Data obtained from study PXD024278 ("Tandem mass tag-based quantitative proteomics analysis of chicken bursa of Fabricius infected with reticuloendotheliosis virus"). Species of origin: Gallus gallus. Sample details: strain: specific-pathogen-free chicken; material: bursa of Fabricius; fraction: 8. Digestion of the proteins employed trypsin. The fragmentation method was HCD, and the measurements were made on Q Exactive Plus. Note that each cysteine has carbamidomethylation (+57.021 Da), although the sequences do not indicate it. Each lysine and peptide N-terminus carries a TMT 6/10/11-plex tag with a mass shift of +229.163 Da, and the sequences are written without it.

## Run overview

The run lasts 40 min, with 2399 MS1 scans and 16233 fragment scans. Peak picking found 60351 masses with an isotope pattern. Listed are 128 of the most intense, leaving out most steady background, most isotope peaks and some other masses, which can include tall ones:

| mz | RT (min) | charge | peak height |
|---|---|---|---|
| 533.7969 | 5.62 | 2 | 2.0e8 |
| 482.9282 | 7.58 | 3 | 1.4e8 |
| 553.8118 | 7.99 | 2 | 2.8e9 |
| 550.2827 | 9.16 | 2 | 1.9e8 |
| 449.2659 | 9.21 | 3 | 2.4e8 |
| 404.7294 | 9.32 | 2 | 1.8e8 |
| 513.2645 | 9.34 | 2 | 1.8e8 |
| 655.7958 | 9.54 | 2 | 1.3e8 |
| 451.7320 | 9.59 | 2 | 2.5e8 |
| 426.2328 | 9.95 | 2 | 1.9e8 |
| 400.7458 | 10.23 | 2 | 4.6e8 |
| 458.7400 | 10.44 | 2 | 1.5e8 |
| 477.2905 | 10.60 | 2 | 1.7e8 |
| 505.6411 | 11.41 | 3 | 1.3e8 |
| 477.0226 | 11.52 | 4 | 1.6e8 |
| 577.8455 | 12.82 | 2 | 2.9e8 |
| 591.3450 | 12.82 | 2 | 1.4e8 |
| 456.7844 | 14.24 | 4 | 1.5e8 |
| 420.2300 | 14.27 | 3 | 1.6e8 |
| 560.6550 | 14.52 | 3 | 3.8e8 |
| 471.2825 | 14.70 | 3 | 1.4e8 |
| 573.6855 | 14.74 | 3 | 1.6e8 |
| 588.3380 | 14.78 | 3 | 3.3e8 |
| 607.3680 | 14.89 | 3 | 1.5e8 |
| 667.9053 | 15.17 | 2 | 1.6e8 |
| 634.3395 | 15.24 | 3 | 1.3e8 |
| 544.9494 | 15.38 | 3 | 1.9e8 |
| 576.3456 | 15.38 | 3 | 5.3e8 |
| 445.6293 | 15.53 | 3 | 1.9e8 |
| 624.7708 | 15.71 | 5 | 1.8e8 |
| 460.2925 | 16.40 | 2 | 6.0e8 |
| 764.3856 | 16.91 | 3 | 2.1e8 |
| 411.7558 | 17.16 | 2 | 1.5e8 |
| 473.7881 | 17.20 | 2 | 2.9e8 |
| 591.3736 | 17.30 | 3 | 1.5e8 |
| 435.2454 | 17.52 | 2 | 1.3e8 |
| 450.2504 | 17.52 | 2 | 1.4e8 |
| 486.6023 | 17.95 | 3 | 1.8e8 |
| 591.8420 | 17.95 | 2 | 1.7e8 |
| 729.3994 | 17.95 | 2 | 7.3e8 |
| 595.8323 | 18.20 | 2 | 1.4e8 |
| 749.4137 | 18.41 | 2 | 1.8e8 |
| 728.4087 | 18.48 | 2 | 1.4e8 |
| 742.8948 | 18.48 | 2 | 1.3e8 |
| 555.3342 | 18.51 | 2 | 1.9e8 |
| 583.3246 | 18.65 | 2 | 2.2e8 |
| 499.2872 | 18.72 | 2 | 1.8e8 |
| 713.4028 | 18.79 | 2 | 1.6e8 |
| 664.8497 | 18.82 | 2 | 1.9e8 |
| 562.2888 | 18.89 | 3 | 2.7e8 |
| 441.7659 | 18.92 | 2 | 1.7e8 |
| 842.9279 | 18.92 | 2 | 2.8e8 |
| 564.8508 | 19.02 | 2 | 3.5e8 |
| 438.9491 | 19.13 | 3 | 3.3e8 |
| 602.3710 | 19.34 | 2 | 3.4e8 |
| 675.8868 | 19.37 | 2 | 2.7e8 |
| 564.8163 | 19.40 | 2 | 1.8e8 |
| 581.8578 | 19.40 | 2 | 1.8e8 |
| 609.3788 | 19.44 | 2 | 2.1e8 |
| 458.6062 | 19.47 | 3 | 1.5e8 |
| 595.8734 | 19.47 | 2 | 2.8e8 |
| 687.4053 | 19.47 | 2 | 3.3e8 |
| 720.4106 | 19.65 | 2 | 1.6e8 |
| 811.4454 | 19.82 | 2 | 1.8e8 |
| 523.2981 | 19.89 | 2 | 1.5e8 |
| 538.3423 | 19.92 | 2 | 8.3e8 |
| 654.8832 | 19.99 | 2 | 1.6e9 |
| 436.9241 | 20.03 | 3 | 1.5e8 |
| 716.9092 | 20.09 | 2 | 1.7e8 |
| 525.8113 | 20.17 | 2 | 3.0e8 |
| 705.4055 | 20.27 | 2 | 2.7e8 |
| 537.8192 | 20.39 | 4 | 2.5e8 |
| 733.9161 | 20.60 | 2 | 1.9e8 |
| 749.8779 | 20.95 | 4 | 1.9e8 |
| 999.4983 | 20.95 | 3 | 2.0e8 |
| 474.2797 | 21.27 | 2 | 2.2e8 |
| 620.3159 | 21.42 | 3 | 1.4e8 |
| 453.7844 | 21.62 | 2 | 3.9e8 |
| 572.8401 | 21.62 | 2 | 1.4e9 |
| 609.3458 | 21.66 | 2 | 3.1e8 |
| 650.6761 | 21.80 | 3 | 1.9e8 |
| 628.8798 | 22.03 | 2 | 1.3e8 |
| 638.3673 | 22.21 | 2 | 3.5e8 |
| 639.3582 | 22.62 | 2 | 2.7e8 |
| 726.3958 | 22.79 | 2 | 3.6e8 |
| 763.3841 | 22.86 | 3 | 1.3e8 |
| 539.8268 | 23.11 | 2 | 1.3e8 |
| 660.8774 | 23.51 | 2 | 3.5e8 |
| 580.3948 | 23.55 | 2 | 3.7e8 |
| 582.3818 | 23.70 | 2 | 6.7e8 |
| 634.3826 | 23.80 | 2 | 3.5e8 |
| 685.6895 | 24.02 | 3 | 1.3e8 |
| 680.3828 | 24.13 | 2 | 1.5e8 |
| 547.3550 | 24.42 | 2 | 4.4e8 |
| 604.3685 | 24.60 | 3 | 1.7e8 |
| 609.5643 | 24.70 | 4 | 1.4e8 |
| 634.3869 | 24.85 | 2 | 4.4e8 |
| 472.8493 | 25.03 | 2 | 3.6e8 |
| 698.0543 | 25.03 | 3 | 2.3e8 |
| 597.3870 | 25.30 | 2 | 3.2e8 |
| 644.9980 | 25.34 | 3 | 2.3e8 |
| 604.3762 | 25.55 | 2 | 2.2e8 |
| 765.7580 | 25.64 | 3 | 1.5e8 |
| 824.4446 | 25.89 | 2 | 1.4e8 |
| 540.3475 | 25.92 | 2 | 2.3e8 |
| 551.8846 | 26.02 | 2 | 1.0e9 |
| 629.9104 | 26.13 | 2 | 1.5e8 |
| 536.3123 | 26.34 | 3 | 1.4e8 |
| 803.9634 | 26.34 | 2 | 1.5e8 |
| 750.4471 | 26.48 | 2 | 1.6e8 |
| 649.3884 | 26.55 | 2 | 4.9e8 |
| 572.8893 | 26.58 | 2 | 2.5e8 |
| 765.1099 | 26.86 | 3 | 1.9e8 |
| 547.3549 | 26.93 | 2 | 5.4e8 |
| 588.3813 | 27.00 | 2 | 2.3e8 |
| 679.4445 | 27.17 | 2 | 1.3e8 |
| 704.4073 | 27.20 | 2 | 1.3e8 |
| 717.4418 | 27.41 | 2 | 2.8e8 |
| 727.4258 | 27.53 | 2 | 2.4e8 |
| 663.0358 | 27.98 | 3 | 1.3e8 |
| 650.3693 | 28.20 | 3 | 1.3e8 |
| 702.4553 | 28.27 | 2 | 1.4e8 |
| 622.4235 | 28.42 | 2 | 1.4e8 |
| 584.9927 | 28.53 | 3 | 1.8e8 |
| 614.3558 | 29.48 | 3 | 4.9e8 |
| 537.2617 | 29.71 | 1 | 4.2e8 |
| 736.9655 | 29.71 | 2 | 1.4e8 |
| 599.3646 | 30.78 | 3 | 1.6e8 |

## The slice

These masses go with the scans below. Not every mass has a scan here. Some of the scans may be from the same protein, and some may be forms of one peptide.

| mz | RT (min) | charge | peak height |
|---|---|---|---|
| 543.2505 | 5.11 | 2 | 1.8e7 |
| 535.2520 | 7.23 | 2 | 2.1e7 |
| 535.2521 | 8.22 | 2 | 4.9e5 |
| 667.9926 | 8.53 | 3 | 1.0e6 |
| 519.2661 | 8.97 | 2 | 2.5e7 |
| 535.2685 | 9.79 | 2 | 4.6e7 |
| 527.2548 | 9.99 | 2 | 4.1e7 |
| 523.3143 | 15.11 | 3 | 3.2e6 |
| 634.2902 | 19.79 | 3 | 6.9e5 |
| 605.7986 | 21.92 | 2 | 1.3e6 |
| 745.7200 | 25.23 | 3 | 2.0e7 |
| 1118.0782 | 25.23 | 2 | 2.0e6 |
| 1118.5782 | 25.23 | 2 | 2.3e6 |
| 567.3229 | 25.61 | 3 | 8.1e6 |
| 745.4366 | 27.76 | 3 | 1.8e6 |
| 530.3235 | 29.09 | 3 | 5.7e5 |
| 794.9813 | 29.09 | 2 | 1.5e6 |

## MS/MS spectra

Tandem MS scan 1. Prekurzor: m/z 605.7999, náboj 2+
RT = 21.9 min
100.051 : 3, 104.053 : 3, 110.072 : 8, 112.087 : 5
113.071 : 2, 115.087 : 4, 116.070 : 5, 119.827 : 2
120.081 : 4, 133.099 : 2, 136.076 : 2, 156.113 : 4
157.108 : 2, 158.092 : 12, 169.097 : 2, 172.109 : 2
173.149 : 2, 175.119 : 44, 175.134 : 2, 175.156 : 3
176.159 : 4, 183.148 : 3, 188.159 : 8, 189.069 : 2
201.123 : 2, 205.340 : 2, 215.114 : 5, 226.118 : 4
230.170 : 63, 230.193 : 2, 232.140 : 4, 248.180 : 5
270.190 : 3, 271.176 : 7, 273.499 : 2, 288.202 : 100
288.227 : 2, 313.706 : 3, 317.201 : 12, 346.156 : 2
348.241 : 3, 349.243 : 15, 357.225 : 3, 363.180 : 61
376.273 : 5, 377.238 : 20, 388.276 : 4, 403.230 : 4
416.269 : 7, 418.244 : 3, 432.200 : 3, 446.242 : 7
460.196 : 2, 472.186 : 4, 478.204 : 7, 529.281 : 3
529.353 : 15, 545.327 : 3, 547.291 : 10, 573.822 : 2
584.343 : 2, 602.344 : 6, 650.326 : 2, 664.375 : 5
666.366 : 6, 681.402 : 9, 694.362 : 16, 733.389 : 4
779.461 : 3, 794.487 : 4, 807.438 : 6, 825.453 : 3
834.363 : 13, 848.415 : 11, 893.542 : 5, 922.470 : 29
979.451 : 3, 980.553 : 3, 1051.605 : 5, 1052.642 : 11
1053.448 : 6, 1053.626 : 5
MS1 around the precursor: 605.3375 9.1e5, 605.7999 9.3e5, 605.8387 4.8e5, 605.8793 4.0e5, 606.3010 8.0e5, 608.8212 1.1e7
Interpretation: FPAGMN(+0.98)MGR
Assignment confidence: 0.99
From: Heterogeneous nuclear ribonucleoprotein M (HNRNPM, A0A8V1AIA0)
Explained peaks:
* 104.05 = imm(M)
* 112.09 = imm(R-NH3)
* 120.08 = imm(F)
* 157.11 = y1-H2O
* 158.09 = y1-NH3
* 175.12 = y1
* 215.11 = y2-NH3
* 226.12 = int PAG
* 230.17 = tag ion
* 232.14 = y2
* 346.16 = y3-NH3
* 349.24 = a1
* 363.18 = y3
* 377.24 = b1
* 460.20 = y4-H2O
* 472.19 = int PAGMN(+0.98)
* 478.20 = y4
* 545.33 = b3
* 584.34 = b4-H2O
* 602.34 = b4
* 733.39 = b5
* 834.36 = y8
* 848.42 = b6
* 979.45 = b7

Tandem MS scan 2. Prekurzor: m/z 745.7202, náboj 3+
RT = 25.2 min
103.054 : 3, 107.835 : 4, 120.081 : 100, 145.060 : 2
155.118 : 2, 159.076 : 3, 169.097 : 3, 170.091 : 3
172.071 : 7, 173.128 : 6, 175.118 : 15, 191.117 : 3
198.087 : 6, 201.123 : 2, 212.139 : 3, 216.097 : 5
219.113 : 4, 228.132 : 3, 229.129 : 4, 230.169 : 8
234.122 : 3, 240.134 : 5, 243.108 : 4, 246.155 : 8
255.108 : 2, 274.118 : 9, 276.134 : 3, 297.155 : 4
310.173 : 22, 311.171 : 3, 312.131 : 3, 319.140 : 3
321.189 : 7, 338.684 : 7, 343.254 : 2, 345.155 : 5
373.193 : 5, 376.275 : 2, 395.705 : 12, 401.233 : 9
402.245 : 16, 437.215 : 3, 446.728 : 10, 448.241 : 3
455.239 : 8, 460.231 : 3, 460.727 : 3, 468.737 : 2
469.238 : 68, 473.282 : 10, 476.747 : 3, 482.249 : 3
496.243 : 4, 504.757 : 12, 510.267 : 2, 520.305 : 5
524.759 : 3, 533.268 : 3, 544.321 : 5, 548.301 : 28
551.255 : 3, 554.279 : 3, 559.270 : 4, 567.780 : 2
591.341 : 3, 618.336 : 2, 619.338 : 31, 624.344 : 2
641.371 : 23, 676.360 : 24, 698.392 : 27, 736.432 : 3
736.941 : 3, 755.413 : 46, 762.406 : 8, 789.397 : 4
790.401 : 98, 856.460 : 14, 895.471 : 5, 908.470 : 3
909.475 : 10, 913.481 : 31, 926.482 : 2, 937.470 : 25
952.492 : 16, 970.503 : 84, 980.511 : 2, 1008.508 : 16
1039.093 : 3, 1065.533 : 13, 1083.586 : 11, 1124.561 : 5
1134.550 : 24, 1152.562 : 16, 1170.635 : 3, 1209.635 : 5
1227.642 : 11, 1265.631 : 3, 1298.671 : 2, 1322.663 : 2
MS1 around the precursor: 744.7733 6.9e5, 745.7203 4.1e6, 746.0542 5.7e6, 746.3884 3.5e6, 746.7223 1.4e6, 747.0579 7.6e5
Interpretation: GNFAGNFAGSLGGTGGPAAGVAR
Assignment confidence: 0.99
From: Heterogeneous nuclear ribonucleoprotein M (HNRNPM, A0A8V1AIA0)
Explained peaks:
* 120.08 = imm(F)
* 145.06 = int GS
* 159.08 = int GT
* 169.10 = int PA
* 172.07 = int GN
* 173.13 = int SL-CO
* 175.12 = y1
* 191.12 = int FA-CO
* 198.09 = int AGS-H2O
* 201.12 = int SL
* 216.10 = int AGS
* 219.11 = int FA
* 228.13 = int LGG
* 229.13 = y2-NH3
* 230.17 = tag ion
* 240.13 = int PAA
* 243.11 = int AGN
* 246.16 = y2
* 276.13 = int FAG
* 297.16 = int GPAA
* 319.14 = int GNF
* 321.19 = y7++
* 401.23 = b2
* 402.25 = y4
* 448.24 = y11-H2O++
* 473.28 = y5
* 476.75 = y12-H2O++
* 520.31 = a3
* 544.32 = y6
* 548.30 = b3
* 591.34 = a4
* 619.34 = b4
* 624.34 = y7-NH3
* 641.37 = y7
* 676.36 = b5
* 698.39 = y8
* 755.41 = y9
* 762.41 = a6
* 790.40 = b6
* 856.46 = y10
* 895.47 = y11-H2O
* 909.48 = a7
* 913.48 = y11
* 937.47 = b7
* 952.49 = y12-H2O
* 970.50 = y12
* 980.51 = a8
* 1008.51 = b8
* 1065.53 = b9
* 1083.59 = y13
* 1124.56 = a10
* 1134.55 = b10-H2O
* 1152.56 = b10
* 1209.64 = y15-H2O
* 1227.64 = y15
* 1298.67 = y16
* 1322.66 = b12

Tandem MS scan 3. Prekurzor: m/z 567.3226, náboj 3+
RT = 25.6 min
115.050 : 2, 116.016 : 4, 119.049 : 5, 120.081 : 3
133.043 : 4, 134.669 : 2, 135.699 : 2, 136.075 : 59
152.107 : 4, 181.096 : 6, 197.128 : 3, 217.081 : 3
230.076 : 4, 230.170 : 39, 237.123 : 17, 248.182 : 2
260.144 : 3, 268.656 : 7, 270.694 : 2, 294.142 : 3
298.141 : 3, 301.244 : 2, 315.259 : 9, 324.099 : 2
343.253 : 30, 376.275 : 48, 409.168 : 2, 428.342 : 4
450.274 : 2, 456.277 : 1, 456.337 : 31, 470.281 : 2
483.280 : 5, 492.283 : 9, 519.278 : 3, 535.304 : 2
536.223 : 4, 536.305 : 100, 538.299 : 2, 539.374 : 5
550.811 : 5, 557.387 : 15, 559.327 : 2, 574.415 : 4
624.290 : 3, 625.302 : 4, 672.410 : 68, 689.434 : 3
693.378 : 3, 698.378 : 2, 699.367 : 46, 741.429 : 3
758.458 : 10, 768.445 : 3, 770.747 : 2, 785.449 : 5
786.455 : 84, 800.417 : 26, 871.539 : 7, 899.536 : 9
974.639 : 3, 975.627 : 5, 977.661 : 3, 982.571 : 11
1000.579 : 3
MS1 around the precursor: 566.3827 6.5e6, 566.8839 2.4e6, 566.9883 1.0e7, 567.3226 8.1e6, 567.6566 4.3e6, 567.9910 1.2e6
Interpretation: IITDNLTYCK at M+1
Assignment confidence: 0.99
From: Nucleolar protein 58 (NOP58, A0A8V1A6A3)
Explained peaks:
* 133.04 = imm(C(cam))
* 136.08 = imm(Y)
* 217.08 = int TD
* 230.08 = int DN
* 230.17 = tag ion
* 260.14 = y2-NH3++
* 268.66 = y2++
* 315.26 = a1
* 324.10 = int YC
* 343.25 = b1
* 376.28 = y1
* 428.34 = a2
* 456.34 = b2
* 519.28 = y2-NH3
* 536.31 = y2
* 539.37 = b3-H2O
* 557.39 = b3
* 672.41 = b4
* 699.37 = y3
* 758.46 = a5
* 768.45 = b5-H2O
* 786.46 = b5
* 800.42 = y4
* 871.54 = a6
* 899.54 = b6
* 982.57 = b7-H2O
* 1000.58 = b7

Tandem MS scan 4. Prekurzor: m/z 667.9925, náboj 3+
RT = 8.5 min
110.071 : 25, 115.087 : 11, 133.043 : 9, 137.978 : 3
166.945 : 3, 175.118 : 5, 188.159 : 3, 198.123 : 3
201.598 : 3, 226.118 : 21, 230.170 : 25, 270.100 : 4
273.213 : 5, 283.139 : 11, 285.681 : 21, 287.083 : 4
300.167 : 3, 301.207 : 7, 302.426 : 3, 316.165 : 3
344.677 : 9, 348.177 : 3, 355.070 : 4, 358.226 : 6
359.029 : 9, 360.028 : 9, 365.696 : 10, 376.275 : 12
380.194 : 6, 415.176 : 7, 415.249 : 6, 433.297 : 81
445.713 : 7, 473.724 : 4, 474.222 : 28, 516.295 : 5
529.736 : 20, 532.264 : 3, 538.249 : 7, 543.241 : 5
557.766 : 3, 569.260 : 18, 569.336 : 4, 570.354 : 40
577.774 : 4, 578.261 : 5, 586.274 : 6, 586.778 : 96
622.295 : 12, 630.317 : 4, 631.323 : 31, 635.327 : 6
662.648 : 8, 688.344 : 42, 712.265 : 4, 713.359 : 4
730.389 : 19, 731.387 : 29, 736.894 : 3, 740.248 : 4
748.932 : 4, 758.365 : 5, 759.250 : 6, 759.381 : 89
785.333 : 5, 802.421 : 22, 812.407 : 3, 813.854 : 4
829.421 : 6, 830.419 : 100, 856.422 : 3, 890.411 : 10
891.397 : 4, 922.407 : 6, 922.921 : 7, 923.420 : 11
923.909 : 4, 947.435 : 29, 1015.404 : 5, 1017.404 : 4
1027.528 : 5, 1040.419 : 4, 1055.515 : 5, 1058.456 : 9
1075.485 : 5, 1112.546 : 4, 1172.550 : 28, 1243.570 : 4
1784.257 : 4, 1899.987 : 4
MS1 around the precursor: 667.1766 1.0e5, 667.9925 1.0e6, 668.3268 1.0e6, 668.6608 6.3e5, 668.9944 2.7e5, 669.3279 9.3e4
Interpretation: AGGTDGAAPQGCCHGK
Assignment confidence: 0.99
From: Arsenite methyltransferase (AS3MT, A0A8V0YYR3)
Explained peaks:
* 110.07 = imm(H)
* 133.04 = imm(C(cam))
* 198.12 = int PQ-CO
* 226.12 = int PQ
* 230.17 = tag ion
* 273.21 = a1
* 283.14 = int PQG
* 285.68 = y3++
* 301.21 = b1
* 358.23 = b2
* 365.70 = y4++
* 376.28 = y1
* 415.25 = b3
* 433.30 = y2
* 445.71 = y5++
* 474.22 = y6++
* 516.30 = b4
* 529.74 = y7-NH3++
* 538.25 = y7++
* 570.35 = y3
* 578.26 = y8-NH3++
* 586.78 = y8++
* 622.30 = y9++
* 631.32 = b5
* 688.34 = b6
* 713.36 = y4-NH3
* 730.39 = y4
* 731.39 = a7
* 759.38 = b7
* 785.33 = b14++
* 802.42 = a8
* 812.41 = b8-H2O
* 813.85 = b15++
* 830.42 = b8
* 890.41 = y5
* 947.44 = y6
* 1027.53 = a10
* 1055.52 = b10
* 1058.46 = y7-NH3
* 1075.49 = y7
* 1112.55 = b11
* 1172.55 = y8
* 1243.57 = y9

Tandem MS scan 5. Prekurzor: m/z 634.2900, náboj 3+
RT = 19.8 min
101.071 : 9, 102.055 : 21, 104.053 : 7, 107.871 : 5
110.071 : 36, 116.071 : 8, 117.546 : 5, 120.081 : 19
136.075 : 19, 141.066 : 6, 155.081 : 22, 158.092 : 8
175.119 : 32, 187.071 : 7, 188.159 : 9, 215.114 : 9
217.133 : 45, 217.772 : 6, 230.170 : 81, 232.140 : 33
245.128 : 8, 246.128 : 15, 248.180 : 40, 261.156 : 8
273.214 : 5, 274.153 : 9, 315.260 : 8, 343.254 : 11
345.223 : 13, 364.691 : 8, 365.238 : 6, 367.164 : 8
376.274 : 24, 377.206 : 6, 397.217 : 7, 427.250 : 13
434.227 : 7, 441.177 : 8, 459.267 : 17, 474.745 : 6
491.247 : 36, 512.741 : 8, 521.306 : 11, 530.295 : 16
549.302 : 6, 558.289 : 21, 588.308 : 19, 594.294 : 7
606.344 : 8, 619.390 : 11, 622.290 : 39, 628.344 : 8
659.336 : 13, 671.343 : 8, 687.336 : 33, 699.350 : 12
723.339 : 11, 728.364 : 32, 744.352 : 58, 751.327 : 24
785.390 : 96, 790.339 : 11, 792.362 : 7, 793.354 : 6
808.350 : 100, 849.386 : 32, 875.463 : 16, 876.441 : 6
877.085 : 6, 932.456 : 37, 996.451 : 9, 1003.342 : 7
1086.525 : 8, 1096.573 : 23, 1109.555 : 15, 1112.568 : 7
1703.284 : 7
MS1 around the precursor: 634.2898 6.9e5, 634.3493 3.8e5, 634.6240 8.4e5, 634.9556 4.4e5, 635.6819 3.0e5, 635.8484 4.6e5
Interpretation: M(+15.99)GGMEGPFGGM(+15.99)ENIGR
Assignment confidence: 0.99
From: Heterogeneous nuclear ribonucleoprotein M (HNRNPM, A0A8V1AIA0)
Explained peaks:
* 102.06 = imm(E)
* 104.05 = imm(M)
* 120.08 = imm(F)
* 158.09 = y1-NH3
* 175.12 = y1
* 215.11 = y2-NH3
* 230.17 = tag ion
* 232.14 = y2
* 345.22 = y3
* 377.21 = b1
* 427.25 = b3-CH4SO
* 434.23 = b2
* 459.27 = y4
* 491.25 = b3
* 558.29 = b4-CH4SO
* 588.31 = y5
* 594.29 = a4
* 622.29 = b4
* 671.34 = y6-CH4SO
* 687.34 = b5-CH4SO
* 723.34 = a5
* 728.36 = y7-CH4SO
* 744.35 = b6-CH4SO
* 751.33 = b5
* 785.39 = y8-CH4SO
* 790.34 = b6-H2O
* 792.36 = y7
* 808.35 = b6
* 849.39 = y8
* 932.46 = y9-CH4SO
* 996.45 = y9
* 1086.53 = y11-CH4SO

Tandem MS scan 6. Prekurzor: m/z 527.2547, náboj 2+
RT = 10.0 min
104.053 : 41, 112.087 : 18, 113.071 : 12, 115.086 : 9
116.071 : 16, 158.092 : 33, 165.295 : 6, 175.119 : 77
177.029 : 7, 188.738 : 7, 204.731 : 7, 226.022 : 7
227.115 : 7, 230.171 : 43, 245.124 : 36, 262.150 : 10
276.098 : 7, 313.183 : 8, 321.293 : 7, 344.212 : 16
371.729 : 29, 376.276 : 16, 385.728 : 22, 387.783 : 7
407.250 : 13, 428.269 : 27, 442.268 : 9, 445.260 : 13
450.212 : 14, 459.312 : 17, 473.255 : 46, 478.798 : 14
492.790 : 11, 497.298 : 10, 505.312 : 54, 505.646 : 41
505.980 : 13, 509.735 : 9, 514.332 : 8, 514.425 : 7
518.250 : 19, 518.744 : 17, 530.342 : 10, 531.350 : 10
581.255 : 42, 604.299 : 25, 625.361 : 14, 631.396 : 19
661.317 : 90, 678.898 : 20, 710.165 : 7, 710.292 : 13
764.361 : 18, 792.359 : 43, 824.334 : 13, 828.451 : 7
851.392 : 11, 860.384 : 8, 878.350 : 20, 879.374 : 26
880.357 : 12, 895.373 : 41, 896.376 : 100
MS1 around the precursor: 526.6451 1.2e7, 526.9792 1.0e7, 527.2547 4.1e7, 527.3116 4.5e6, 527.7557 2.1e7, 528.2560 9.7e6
Interpretation: NEMGMSR
Assignment confidence: 0.99
From: Heterogeneous nuclear ribonucleoprotein M (HNRNPM, A0A8V1AIA0)
Explained peaks:
* 104.05 = imm(M)
* 112.09 = imm(R-NH3)
* 158.09 = y1-NH3
* 175.12 = y1
* 230.17 = tag ion
* 245.12 = y2-NH3
* 262.15 = y2
* 344.21 = b1
* 445.26 = a2
* 450.21 = y4
* 473.26 = b2
* 518.25 = precursor-H2O++
* 518.74 = precursor-NH3++
* 581.26 = y5
* 604.30 = b3
* 661.32 = b4
* 710.29 = y6
* 764.36 = a5
* 792.36 = b5
* 851.39 = a6
* 879.37 = b6

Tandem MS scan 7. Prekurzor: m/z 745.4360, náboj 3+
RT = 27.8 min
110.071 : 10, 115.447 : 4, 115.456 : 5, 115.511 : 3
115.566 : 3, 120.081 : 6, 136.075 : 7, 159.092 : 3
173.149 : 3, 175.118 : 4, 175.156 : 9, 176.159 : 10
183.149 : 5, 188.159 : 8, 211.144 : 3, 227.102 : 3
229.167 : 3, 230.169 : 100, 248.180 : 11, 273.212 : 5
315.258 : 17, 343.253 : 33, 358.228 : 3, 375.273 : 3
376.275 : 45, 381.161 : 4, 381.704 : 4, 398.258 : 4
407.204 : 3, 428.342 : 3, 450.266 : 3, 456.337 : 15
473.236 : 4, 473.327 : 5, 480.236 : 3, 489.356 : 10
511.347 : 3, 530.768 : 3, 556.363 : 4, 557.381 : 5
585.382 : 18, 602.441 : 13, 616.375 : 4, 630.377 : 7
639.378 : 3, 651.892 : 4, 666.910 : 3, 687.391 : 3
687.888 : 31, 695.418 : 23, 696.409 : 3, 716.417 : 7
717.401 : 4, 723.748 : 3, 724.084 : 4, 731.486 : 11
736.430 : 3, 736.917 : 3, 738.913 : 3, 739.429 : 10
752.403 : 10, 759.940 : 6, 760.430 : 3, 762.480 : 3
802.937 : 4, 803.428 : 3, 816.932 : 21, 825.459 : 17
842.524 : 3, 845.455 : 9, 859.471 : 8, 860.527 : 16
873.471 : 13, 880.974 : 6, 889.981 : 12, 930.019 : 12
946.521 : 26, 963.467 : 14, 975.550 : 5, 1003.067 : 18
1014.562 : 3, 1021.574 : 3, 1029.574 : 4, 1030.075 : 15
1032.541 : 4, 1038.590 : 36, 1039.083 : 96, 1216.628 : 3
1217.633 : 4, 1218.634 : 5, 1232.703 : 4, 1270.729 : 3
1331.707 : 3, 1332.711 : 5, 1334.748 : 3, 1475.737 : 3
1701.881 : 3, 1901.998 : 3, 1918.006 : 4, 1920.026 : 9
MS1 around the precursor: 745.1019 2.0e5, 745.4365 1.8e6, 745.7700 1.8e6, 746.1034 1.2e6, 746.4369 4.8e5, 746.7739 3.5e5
Interpretation: LLEMEGKDEELIK
Assignment confidence: 0.99
From: Filamin A interacting protein 1 like (FILIP1L, A0A8V0XSE7)
Explained peaks:
* 230.17 = tag ion
* 315.26 = a1
* 343.25 = b1
* 376.28 = y1
* 428.34 = a2
* 456.34 = b2
* 489.36 = y2
* 557.38 = a3
* 585.38 = b3
* 602.44 = y3
* 630.38 = b7++
* 666.91 = y7++
* 687.89 = b8++
* 695.42 = y8++
* 716.42 = b4
* 731.49 = y4
* 739.43 = precursor-H2O+++
* 752.40 = b9++
* 759.94 = y9++
* 816.93 = b10++
* 825.46 = y10++
* 842.52 = y5-H2O
* 845.46 = b5
* 860.53 = y5
* 873.47 = b11++
* 880.97 = y11-H2O++
* 889.98 = y11++
* 930.02 = b12++
* 946.52 = y12++
* 975.55 = y6

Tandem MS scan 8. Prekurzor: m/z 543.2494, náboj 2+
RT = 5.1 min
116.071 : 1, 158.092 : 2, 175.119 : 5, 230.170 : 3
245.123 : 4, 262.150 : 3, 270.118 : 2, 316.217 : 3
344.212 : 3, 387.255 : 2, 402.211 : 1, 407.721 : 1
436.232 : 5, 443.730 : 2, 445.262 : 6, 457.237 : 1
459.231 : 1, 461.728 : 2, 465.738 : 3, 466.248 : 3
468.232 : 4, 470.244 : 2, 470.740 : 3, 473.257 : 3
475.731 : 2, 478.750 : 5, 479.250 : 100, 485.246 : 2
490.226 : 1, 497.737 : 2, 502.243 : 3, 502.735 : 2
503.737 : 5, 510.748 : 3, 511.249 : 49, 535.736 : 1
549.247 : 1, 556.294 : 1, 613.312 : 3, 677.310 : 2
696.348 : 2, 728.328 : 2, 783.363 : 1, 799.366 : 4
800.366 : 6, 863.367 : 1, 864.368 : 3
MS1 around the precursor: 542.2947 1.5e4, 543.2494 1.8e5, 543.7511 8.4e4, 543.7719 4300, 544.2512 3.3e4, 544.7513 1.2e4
Compared with scan 6, this peptide measures about 31.99 Da heavier. Recurring here: that scan's b1, b2, y1 and y2.
Interpretation: NEM(+15.99)GM(+15.99)SR
Assignment confidence: 0.90
From: Heterogeneous nuclear ribonucleoprotein M (HNRNPM, A0A8V1AIA0)
Explained peaks:
* 158.09 = y1-NH3
* 175.12 = y1
* 230.17 = tag ion
* 245.12 = y2-NH3
* 262.15 = y2
* 316.22 = a1
* 344.21 = b1
* 402.21 = y4-CH4SO
* 445.26 = a2
* 473.26 = b2
* 511.25 = precursor-CH4SO++
* 549.25 = y5-CH4SO
* 556.29 = b3-CH4SO
* 613.31 = b4-CH4SO
* 677.31 = b4

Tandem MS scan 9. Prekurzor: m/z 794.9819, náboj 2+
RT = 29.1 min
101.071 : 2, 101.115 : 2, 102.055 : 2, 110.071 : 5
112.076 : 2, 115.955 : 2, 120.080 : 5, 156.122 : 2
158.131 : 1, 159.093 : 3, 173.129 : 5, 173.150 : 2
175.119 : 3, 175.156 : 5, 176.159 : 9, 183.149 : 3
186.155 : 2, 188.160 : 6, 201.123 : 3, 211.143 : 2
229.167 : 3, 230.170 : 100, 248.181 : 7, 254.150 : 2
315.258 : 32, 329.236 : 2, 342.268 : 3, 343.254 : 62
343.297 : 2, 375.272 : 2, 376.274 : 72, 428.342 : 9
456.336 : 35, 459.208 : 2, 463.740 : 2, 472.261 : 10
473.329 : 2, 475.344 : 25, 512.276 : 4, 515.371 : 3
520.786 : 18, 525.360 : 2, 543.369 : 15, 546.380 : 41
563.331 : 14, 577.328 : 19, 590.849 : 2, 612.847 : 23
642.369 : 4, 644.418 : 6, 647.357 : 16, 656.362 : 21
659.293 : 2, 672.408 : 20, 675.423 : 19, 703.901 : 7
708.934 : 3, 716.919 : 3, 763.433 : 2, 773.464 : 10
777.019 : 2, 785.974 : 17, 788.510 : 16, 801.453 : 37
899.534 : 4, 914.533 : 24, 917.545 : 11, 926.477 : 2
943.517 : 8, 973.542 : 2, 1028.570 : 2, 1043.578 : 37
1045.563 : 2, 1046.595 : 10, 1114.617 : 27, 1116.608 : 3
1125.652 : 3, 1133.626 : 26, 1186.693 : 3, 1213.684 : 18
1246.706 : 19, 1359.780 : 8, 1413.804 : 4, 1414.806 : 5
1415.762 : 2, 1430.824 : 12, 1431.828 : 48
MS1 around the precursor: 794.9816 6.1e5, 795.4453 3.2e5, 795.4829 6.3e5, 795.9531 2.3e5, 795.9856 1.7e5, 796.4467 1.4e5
Interpretation: LLSEELEAVK
Assignment confidence: 0.99
From: Filamin A interacting protein 1 like (FILIP1L, A0A8V0XSE7)
Explained peaks:
* 102.06 = imm(E)
* 173.13 = int LS-CO
* 201.12 = int LS
* 230.17 = tag ion
* 315.26 = a1
* 343.25 = b1
* 376.27 = y1
* 428.34 = a2
* 456.34 = b2
* 459.21 = int LSEE
* 475.34 = y2
* 515.37 = a3
* 525.36 = b3-H2O
* 543.37 = b3
* 546.38 = y3
* 644.42 = a4
* 672.41 = b4
* 675.42 = y4
* 773.46 = a5
* 785.97 = precursor-H2O++
* 788.51 = y5
* 801.45 = b5
* 899.53 = y6-H2O
* 914.53 = b6
* 917.55 = y6
* 1043.58 = b7
* 1046.60 = y7
* 1114.62 = b8
* 1133.63 = y8
* 1213.68 = b9
* 1246.71 = y9

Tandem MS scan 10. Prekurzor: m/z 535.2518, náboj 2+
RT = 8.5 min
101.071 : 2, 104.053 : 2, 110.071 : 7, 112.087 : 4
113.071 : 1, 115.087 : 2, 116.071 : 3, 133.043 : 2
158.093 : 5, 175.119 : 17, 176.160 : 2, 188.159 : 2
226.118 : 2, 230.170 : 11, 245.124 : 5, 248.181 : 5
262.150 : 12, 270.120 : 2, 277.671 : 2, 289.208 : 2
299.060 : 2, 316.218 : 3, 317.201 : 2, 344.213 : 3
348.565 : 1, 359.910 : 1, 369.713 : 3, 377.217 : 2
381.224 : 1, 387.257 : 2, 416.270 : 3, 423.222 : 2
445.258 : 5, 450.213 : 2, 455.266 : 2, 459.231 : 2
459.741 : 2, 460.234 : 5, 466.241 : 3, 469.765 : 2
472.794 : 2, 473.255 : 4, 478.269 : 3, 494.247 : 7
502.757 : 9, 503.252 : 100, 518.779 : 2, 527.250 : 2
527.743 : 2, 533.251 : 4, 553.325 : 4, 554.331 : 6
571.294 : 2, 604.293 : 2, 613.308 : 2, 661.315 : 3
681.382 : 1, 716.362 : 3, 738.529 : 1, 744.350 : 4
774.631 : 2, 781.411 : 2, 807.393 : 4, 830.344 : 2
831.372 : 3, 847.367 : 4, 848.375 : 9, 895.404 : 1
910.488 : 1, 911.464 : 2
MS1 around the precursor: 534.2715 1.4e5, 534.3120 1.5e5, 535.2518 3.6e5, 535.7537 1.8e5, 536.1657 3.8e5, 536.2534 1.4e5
Compared with scan 8, the neutral mass is about 16.00 Da lighter. The peaks in common include scan 8's b1, b2, y1 and y2. Moved by the same mass: that scan's b4 to 661.32.
Interpretation: NEMGM(+15.99)SR
Assignment confidence: 0.60
Next best: NEM(+15.99)GMSR (0.35)
From: Heterogeneous nuclear ribonucleoprotein M (HNRNPM, A0A8V1AIA0)
Explained peaks (top candidate):
* 104.05 = imm(M)
* 112.09 = imm(R-NH3)
* 158.09 = y1-NH3
* 175.12 = y1
* 230.17 = tag ion
* 245.12 = y2-NH3
* 262.15 = y2
* 316.22 = a1
* 344.21 = b1
* 445.26 = a2
* 473.26 = b2
* 503.25 = precursor-CH4SO++
* 533.25 = y5-CH4SO
* 604.29 = b3
* 661.32 = b4
* 744.35 = b5-CH4SO

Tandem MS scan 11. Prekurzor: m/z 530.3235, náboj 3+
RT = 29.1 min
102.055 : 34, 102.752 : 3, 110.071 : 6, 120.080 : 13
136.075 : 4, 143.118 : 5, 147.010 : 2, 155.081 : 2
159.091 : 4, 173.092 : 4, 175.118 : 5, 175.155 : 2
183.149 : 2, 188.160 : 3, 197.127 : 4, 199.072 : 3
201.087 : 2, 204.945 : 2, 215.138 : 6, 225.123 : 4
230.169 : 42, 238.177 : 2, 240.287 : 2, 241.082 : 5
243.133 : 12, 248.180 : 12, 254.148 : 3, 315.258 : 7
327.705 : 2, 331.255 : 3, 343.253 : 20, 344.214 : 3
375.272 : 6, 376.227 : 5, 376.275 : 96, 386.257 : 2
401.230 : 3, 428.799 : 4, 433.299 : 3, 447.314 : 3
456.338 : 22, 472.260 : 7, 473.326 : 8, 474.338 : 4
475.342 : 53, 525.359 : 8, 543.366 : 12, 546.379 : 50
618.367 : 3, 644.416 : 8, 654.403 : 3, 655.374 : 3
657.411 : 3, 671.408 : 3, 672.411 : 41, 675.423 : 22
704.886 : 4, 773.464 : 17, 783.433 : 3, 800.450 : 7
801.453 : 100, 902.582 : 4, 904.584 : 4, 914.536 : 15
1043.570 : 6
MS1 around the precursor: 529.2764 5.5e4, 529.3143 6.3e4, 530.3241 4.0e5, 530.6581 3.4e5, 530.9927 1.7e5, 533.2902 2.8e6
The same neutral mass as scan 9, in a different charge state and at about the same time. Shared peaks include that scan's b4, b5, b6, b7, y1, y2, y3 and y4.
Interpretation: LLSEELEAVK
Assignment confidence: 0.99
From: Filamin A interacting protein 1 like (FILIP1L, A0A8V0XSE7)
Explained peaks:
* 102.06 = imm(E)
* 173.09 = int EA-CO
* 201.09 = int EA
* 215.14 = int EL-CO
* 225.12 = int EL-H2O
* 230.17 = tag ion
* 238.18 = y2++
* 243.13 = int EL
* 315.26 = a1
* 343.25 = b1
* 376.28 = y1
* 456.34 = b2
* 475.34 = y2
* 525.36 = b3-H2O
* 543.37 = b3
* 546.38 = y3
* 644.42 = a4
* 654.40 = b4-H2O
* 657.41 = y4-H2O
* 672.41 = b4
* 675.42 = y4
* 801.45 = b5
* 914.54 = b6
* 1043.57 = b7

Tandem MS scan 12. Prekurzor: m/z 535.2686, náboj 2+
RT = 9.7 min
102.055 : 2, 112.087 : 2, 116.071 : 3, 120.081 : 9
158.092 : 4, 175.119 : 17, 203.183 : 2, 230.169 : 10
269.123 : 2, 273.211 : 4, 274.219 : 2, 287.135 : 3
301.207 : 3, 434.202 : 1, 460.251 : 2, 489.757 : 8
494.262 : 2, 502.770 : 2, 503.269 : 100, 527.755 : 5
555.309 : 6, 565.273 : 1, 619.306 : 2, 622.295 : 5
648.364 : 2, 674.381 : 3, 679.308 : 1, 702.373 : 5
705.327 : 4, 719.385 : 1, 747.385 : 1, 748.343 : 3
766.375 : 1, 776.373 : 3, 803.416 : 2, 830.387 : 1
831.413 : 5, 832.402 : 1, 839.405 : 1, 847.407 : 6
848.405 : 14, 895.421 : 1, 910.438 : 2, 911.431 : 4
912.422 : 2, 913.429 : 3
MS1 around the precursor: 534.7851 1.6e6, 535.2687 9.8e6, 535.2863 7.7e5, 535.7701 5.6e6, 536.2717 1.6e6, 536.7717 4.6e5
Interpretation: AM(+15.99)GGGFER
Assignment confidence: 0.99
From: Heterogeneous nuclear ribonucleoprotein M (HNRNPM, A0A8V1AIA0)
Explained peaks:
* 102.06 = imm(E)
* 112.09 = imm(R-NH3)
* 120.08 = imm(F)
* 158.09 = y1-NH3
* 175.12 = y1
* 230.17 = tag ion
* 273.21 = a1
* 287.14 = y2-NH3
* 301.21 = b1
* 434.20 = y3-NH3
* 503.27 = precursor-CH4SO++
* 555.31 = b5-CH4SO
* 565.27 = y5
* 619.31 = b5
* 622.30 = y6
* 702.37 = b6-CH4SO
* 705.33 = y7-CH4SO
* 766.38 = b6
* 895.42 = b7

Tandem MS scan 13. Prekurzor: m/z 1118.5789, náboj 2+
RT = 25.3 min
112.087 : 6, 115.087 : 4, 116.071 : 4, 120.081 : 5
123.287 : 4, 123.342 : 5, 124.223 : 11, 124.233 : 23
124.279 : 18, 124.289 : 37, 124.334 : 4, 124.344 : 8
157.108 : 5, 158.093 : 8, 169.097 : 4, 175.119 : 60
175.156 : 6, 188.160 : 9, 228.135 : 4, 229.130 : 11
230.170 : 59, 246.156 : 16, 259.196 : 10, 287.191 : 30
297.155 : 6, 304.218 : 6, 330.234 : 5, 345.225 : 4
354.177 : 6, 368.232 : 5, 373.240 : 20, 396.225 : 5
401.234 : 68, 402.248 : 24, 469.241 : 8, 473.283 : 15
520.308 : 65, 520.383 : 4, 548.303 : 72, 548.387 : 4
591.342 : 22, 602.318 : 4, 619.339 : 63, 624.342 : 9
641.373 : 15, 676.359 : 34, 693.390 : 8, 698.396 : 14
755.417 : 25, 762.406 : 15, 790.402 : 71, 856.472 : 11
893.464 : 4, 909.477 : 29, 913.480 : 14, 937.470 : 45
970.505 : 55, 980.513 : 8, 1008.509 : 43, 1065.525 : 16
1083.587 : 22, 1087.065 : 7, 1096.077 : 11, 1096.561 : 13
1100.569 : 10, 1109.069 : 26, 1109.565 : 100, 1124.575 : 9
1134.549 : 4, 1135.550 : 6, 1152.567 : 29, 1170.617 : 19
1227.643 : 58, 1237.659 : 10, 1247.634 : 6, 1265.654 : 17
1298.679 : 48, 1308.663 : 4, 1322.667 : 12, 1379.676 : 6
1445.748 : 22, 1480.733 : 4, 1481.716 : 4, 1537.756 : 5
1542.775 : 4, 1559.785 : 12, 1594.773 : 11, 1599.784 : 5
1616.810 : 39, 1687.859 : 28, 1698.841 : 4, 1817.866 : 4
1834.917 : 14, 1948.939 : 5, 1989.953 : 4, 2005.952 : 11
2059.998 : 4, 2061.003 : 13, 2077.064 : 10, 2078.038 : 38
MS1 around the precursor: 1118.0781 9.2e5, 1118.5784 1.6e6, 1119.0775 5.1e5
Interpretation: GNFAGNFAGSLGGTGGPAAGVAR at M+1
Assignment confidence: 0.99
From: Heterogeneous nuclear ribonucleoprotein M (HNRNPM, A0A8V1AIA0)
Explained peaks:
* 112.09 = imm(R-NH3)
* 120.08 = imm(F)
* 157.11 = y1-H2O
* 158.09 = y1-NH3
* 169.10 = int PA
* 175.12 = y1
* 228.14 = int LGG
* 229.13 = y2-NH3
* 230.17 = tag ion
* 246.16 = y2
* 259.20 = a1
* 287.19 = b1
* 297.16 = int GPAA
* 345.23 = y3
* 373.24 = a2
* 396.23 = int PAAGV
* 401.23 = b2
* 402.25 = y4
* 473.28 = y5
* 520.31 = a3
* 548.30 = b3
* 591.34 = a4
* 602.32 = b4-NH3
* 619.34 = b4
* 624.34 = y7-NH3
* 641.37 = y7
* 676.36 = b5
* 698.40 = y8
* 755.42 = y9
* 762.41 = a6
* 790.40 = b6
* 856.47 = y10
* 909.48 = a7
* 913.48 = y11
* 937.47 = b7
* 970.51 = y12
* 980.51 = a8
* 1008.51 = b8
* 1065.53 = b9
* 1083.59 = y13
* 1109.07 = precursor-H2O++
* 1109.57 = precursor-NH3++
* 1134.55 = b10-H2O
* 1135.55 = b10-NH3
* 1152.57 = b10
* 1170.62 = y14
* 1227.64 = y15
* 1237.66 = a11
* 1247.63 = b11-H2O
* 1265.65 = b11
* 1298.68 = y16
* 1322.67 = b12
* 1379.68 = b13
* 1445.75 = y17
* 1480.73 = b14
* 1537.76 = b15
* 1542.78 = y18-NH3
* 1559.79 = y18
* 1594.77 = b16
* 1599.78 = y19-NH3
* 1616.81 = y19
* 1687.86 = y20
* 1834.92 = y21
* 1948.94 = y22

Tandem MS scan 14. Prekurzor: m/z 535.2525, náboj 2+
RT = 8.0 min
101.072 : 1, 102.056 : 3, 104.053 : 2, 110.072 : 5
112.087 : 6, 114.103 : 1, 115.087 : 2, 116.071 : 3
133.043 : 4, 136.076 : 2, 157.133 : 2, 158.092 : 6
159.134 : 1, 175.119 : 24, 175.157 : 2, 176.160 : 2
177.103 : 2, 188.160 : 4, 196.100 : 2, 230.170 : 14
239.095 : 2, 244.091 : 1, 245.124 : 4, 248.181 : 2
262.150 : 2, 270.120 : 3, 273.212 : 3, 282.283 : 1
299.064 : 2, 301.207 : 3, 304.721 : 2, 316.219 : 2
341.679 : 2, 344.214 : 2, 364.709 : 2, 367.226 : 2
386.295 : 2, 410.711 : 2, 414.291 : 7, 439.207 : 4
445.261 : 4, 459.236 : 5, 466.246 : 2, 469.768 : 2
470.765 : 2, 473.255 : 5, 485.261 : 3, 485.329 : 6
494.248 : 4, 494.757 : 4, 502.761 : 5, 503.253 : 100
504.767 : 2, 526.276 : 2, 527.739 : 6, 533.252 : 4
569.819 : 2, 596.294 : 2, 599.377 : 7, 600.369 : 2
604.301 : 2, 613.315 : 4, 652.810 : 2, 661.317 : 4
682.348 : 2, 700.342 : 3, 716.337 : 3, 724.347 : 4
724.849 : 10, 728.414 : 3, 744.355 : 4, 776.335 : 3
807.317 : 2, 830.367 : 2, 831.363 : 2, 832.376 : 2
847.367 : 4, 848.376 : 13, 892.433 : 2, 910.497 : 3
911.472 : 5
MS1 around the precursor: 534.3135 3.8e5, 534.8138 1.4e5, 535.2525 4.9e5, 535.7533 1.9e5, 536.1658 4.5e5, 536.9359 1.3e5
Relative to scan 8, this peptide measures about 15.99 Da lighter. The peaks in common include that scan's b1, b2, y1 and y2. Moved by the same mass: scan 8's b4 to 661.32.
Interpretation: NEMGM(+15.99)SR
Assignment confidence: 0.85
From: Heterogeneous nuclear ribonucleoprotein M (HNRNPM, A0A8V1AIA0)
Explained peaks:
* 102.06 = imm(E)
* 104.05 = imm(M)
* 112.09 = imm(R-NH3)
* 158.09 = y1-NH3
* 175.12 = y1
* 230.17 = tag ion
* 245.12 = y2-NH3
* 262.15 = y2
* 316.22 = a1
* 344.21 = b1
* 445.26 = a2
* 473.26 = b2
* 503.25 = precursor-CH4SO++
* 533.25 = y5-CH4SO
* 604.30 = b3
* 661.32 = b4
* 744.36 = b5-CH4SO

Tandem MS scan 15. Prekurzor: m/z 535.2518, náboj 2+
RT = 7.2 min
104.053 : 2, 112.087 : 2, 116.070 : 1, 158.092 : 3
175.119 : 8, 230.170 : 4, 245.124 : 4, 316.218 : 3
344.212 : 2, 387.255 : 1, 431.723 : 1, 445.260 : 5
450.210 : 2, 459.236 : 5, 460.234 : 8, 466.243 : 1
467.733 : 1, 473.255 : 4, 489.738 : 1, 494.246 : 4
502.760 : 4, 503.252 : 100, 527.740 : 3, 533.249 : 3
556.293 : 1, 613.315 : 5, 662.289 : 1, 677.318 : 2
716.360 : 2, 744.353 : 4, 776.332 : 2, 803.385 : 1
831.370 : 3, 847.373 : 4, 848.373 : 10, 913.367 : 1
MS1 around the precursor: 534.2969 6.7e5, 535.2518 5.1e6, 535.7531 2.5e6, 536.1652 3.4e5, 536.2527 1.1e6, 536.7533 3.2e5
Same precursor as scan 14. A modification may sit on another residue here, which would move the fragments between the two sites. Recurring here: that scan's b1, b2 and y1.
Interpretation: NEM(+15.99)GMSR
Assignment confidence: 0.98
From: Heterogeneous nuclear ribonucleoprotein M (HNRNPM, A0A8V1AIA0)
Explained peaks:
* 104.05 = imm(M)
* 112.09 = imm(R-NH3)
* 158.09 = y1-NH3
* 175.12 = y1
* 230.17 = tag ion
* 245.12 = y2-NH3
* 316.22 = a1
* 344.21 = b1
* 445.26 = a2
* 450.21 = y4
* 473.26 = b2
* 503.25 = precursor-CH4SO++
* 533.25 = y5-CH4SO
* 556.29 = b3-CH4SO
* 613.32 = b4-CH4SO
* 662.29 = y6-CH4SO
* 677.32 = b4
* 744.35 = b5-CH4SO

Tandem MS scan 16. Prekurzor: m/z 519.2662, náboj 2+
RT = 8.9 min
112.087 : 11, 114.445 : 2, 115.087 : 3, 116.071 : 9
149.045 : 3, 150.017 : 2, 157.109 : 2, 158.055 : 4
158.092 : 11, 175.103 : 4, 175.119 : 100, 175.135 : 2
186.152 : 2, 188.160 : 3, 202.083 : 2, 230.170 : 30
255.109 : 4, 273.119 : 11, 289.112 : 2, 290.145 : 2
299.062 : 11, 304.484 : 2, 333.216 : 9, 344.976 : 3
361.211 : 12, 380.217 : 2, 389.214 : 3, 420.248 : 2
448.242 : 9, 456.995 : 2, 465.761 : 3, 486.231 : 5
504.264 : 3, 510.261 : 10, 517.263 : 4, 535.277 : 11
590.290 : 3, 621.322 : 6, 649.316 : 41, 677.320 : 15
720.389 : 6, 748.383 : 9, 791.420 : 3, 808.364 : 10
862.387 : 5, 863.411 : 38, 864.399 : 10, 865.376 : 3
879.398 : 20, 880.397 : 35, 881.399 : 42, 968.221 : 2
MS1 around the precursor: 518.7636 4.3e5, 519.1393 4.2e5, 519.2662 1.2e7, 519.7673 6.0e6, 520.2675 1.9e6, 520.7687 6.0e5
Interpretation: MSSNVDR
Assignment confidence: 0.99
From: Heterogeneous nuclear ribonucleoprotein M (HNRNPM, A0A8V1AIA0)
Explained peaks:
* 112.09 = imm(R-NH3)
* 157.11 = y1-H2O
* 158.09 = y1-NH3
* 175.12 = y1
* 202.08 = int SN
* 230.17 = tag ion
* 273.12 = y2-NH3
* 289.11 = int SSN
* 290.15 = y2
* 333.22 = a1
* 361.21 = b1
* 389.21 = y3
* 420.25 = a2
* 448.24 = b2
* 486.23 = y4-NH3
* 510.26 = precursor-H2O++
* 517.26 = b3-H2O
* 535.28 = b3
* 590.29 = y5
* 621.32 = a4
* 649.32 = b4
* 677.32 = y6
* 720.39 = a5
* 748.38 = b5
* 863.41 = b6

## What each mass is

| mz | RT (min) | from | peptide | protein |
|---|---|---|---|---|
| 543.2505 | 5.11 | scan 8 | NEM(+15.99)GM(+15.99)SR | HNRNPM |
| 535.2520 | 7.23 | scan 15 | NEM(+15.99)GMSR | HNRNPM |
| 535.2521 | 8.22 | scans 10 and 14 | NEMGM(+15.99)SR | HNRNPM |
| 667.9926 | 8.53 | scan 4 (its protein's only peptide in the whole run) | AGGTDGAAPQGCCHGK | AS3MT (rests on one peptide) |
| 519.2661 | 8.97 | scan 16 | MSSNVDR | HNRNPM |
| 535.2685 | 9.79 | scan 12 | AM(+15.99)GGGFER | HNRNPM |
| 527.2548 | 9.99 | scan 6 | NEMGMSR | HNRNPM |
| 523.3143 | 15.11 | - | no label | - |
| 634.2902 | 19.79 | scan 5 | M(+15.99)GGMEGPFGGM(+15.99)ENIGR | HNRNPM |
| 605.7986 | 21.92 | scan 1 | FPAGMN(+0.98)MGR | HNRNPM |
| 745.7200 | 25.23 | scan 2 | GNFAGNFAGSLGGTGGPAAGVAR | HNRNPM |
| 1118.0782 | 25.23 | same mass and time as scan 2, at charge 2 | GNFAGNFAGSLGGTGGPAAGVAR | HNRNPM |
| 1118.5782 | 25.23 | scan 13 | GNFAGNFAGSLGGTGGPAAGVAR at M+1 | HNRNPM |
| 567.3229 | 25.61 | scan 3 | IITDNLTYCK at M+1 | NOP58 |
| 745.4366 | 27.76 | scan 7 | LLEMEGKDEELIK | FILIP1L |
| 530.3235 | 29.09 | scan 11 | LLSEELEAVK | FILIP1L |
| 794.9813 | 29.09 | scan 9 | LLSEELEAVK | FILIP1L |

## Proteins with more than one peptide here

- Scans 1, 2, 5, 6, 8, 10, 12, 13, 14, 15 and 16: 6 peptides of Heterogeneous nuclear ribonucleoprotein M (HNRNPM, A0A8V1AIA0). These scans cover residues 381-405, 412-419, 424-430, 492-498 and 670-692 of its 772 residues.
- Scans 7, 9 and 11: 2 peptides of Filamin A interacting protein 1 like (FILIP1L, A0A8V0XSE7). These scans cover residues 385-397 and 677-686 of its 1188 residues.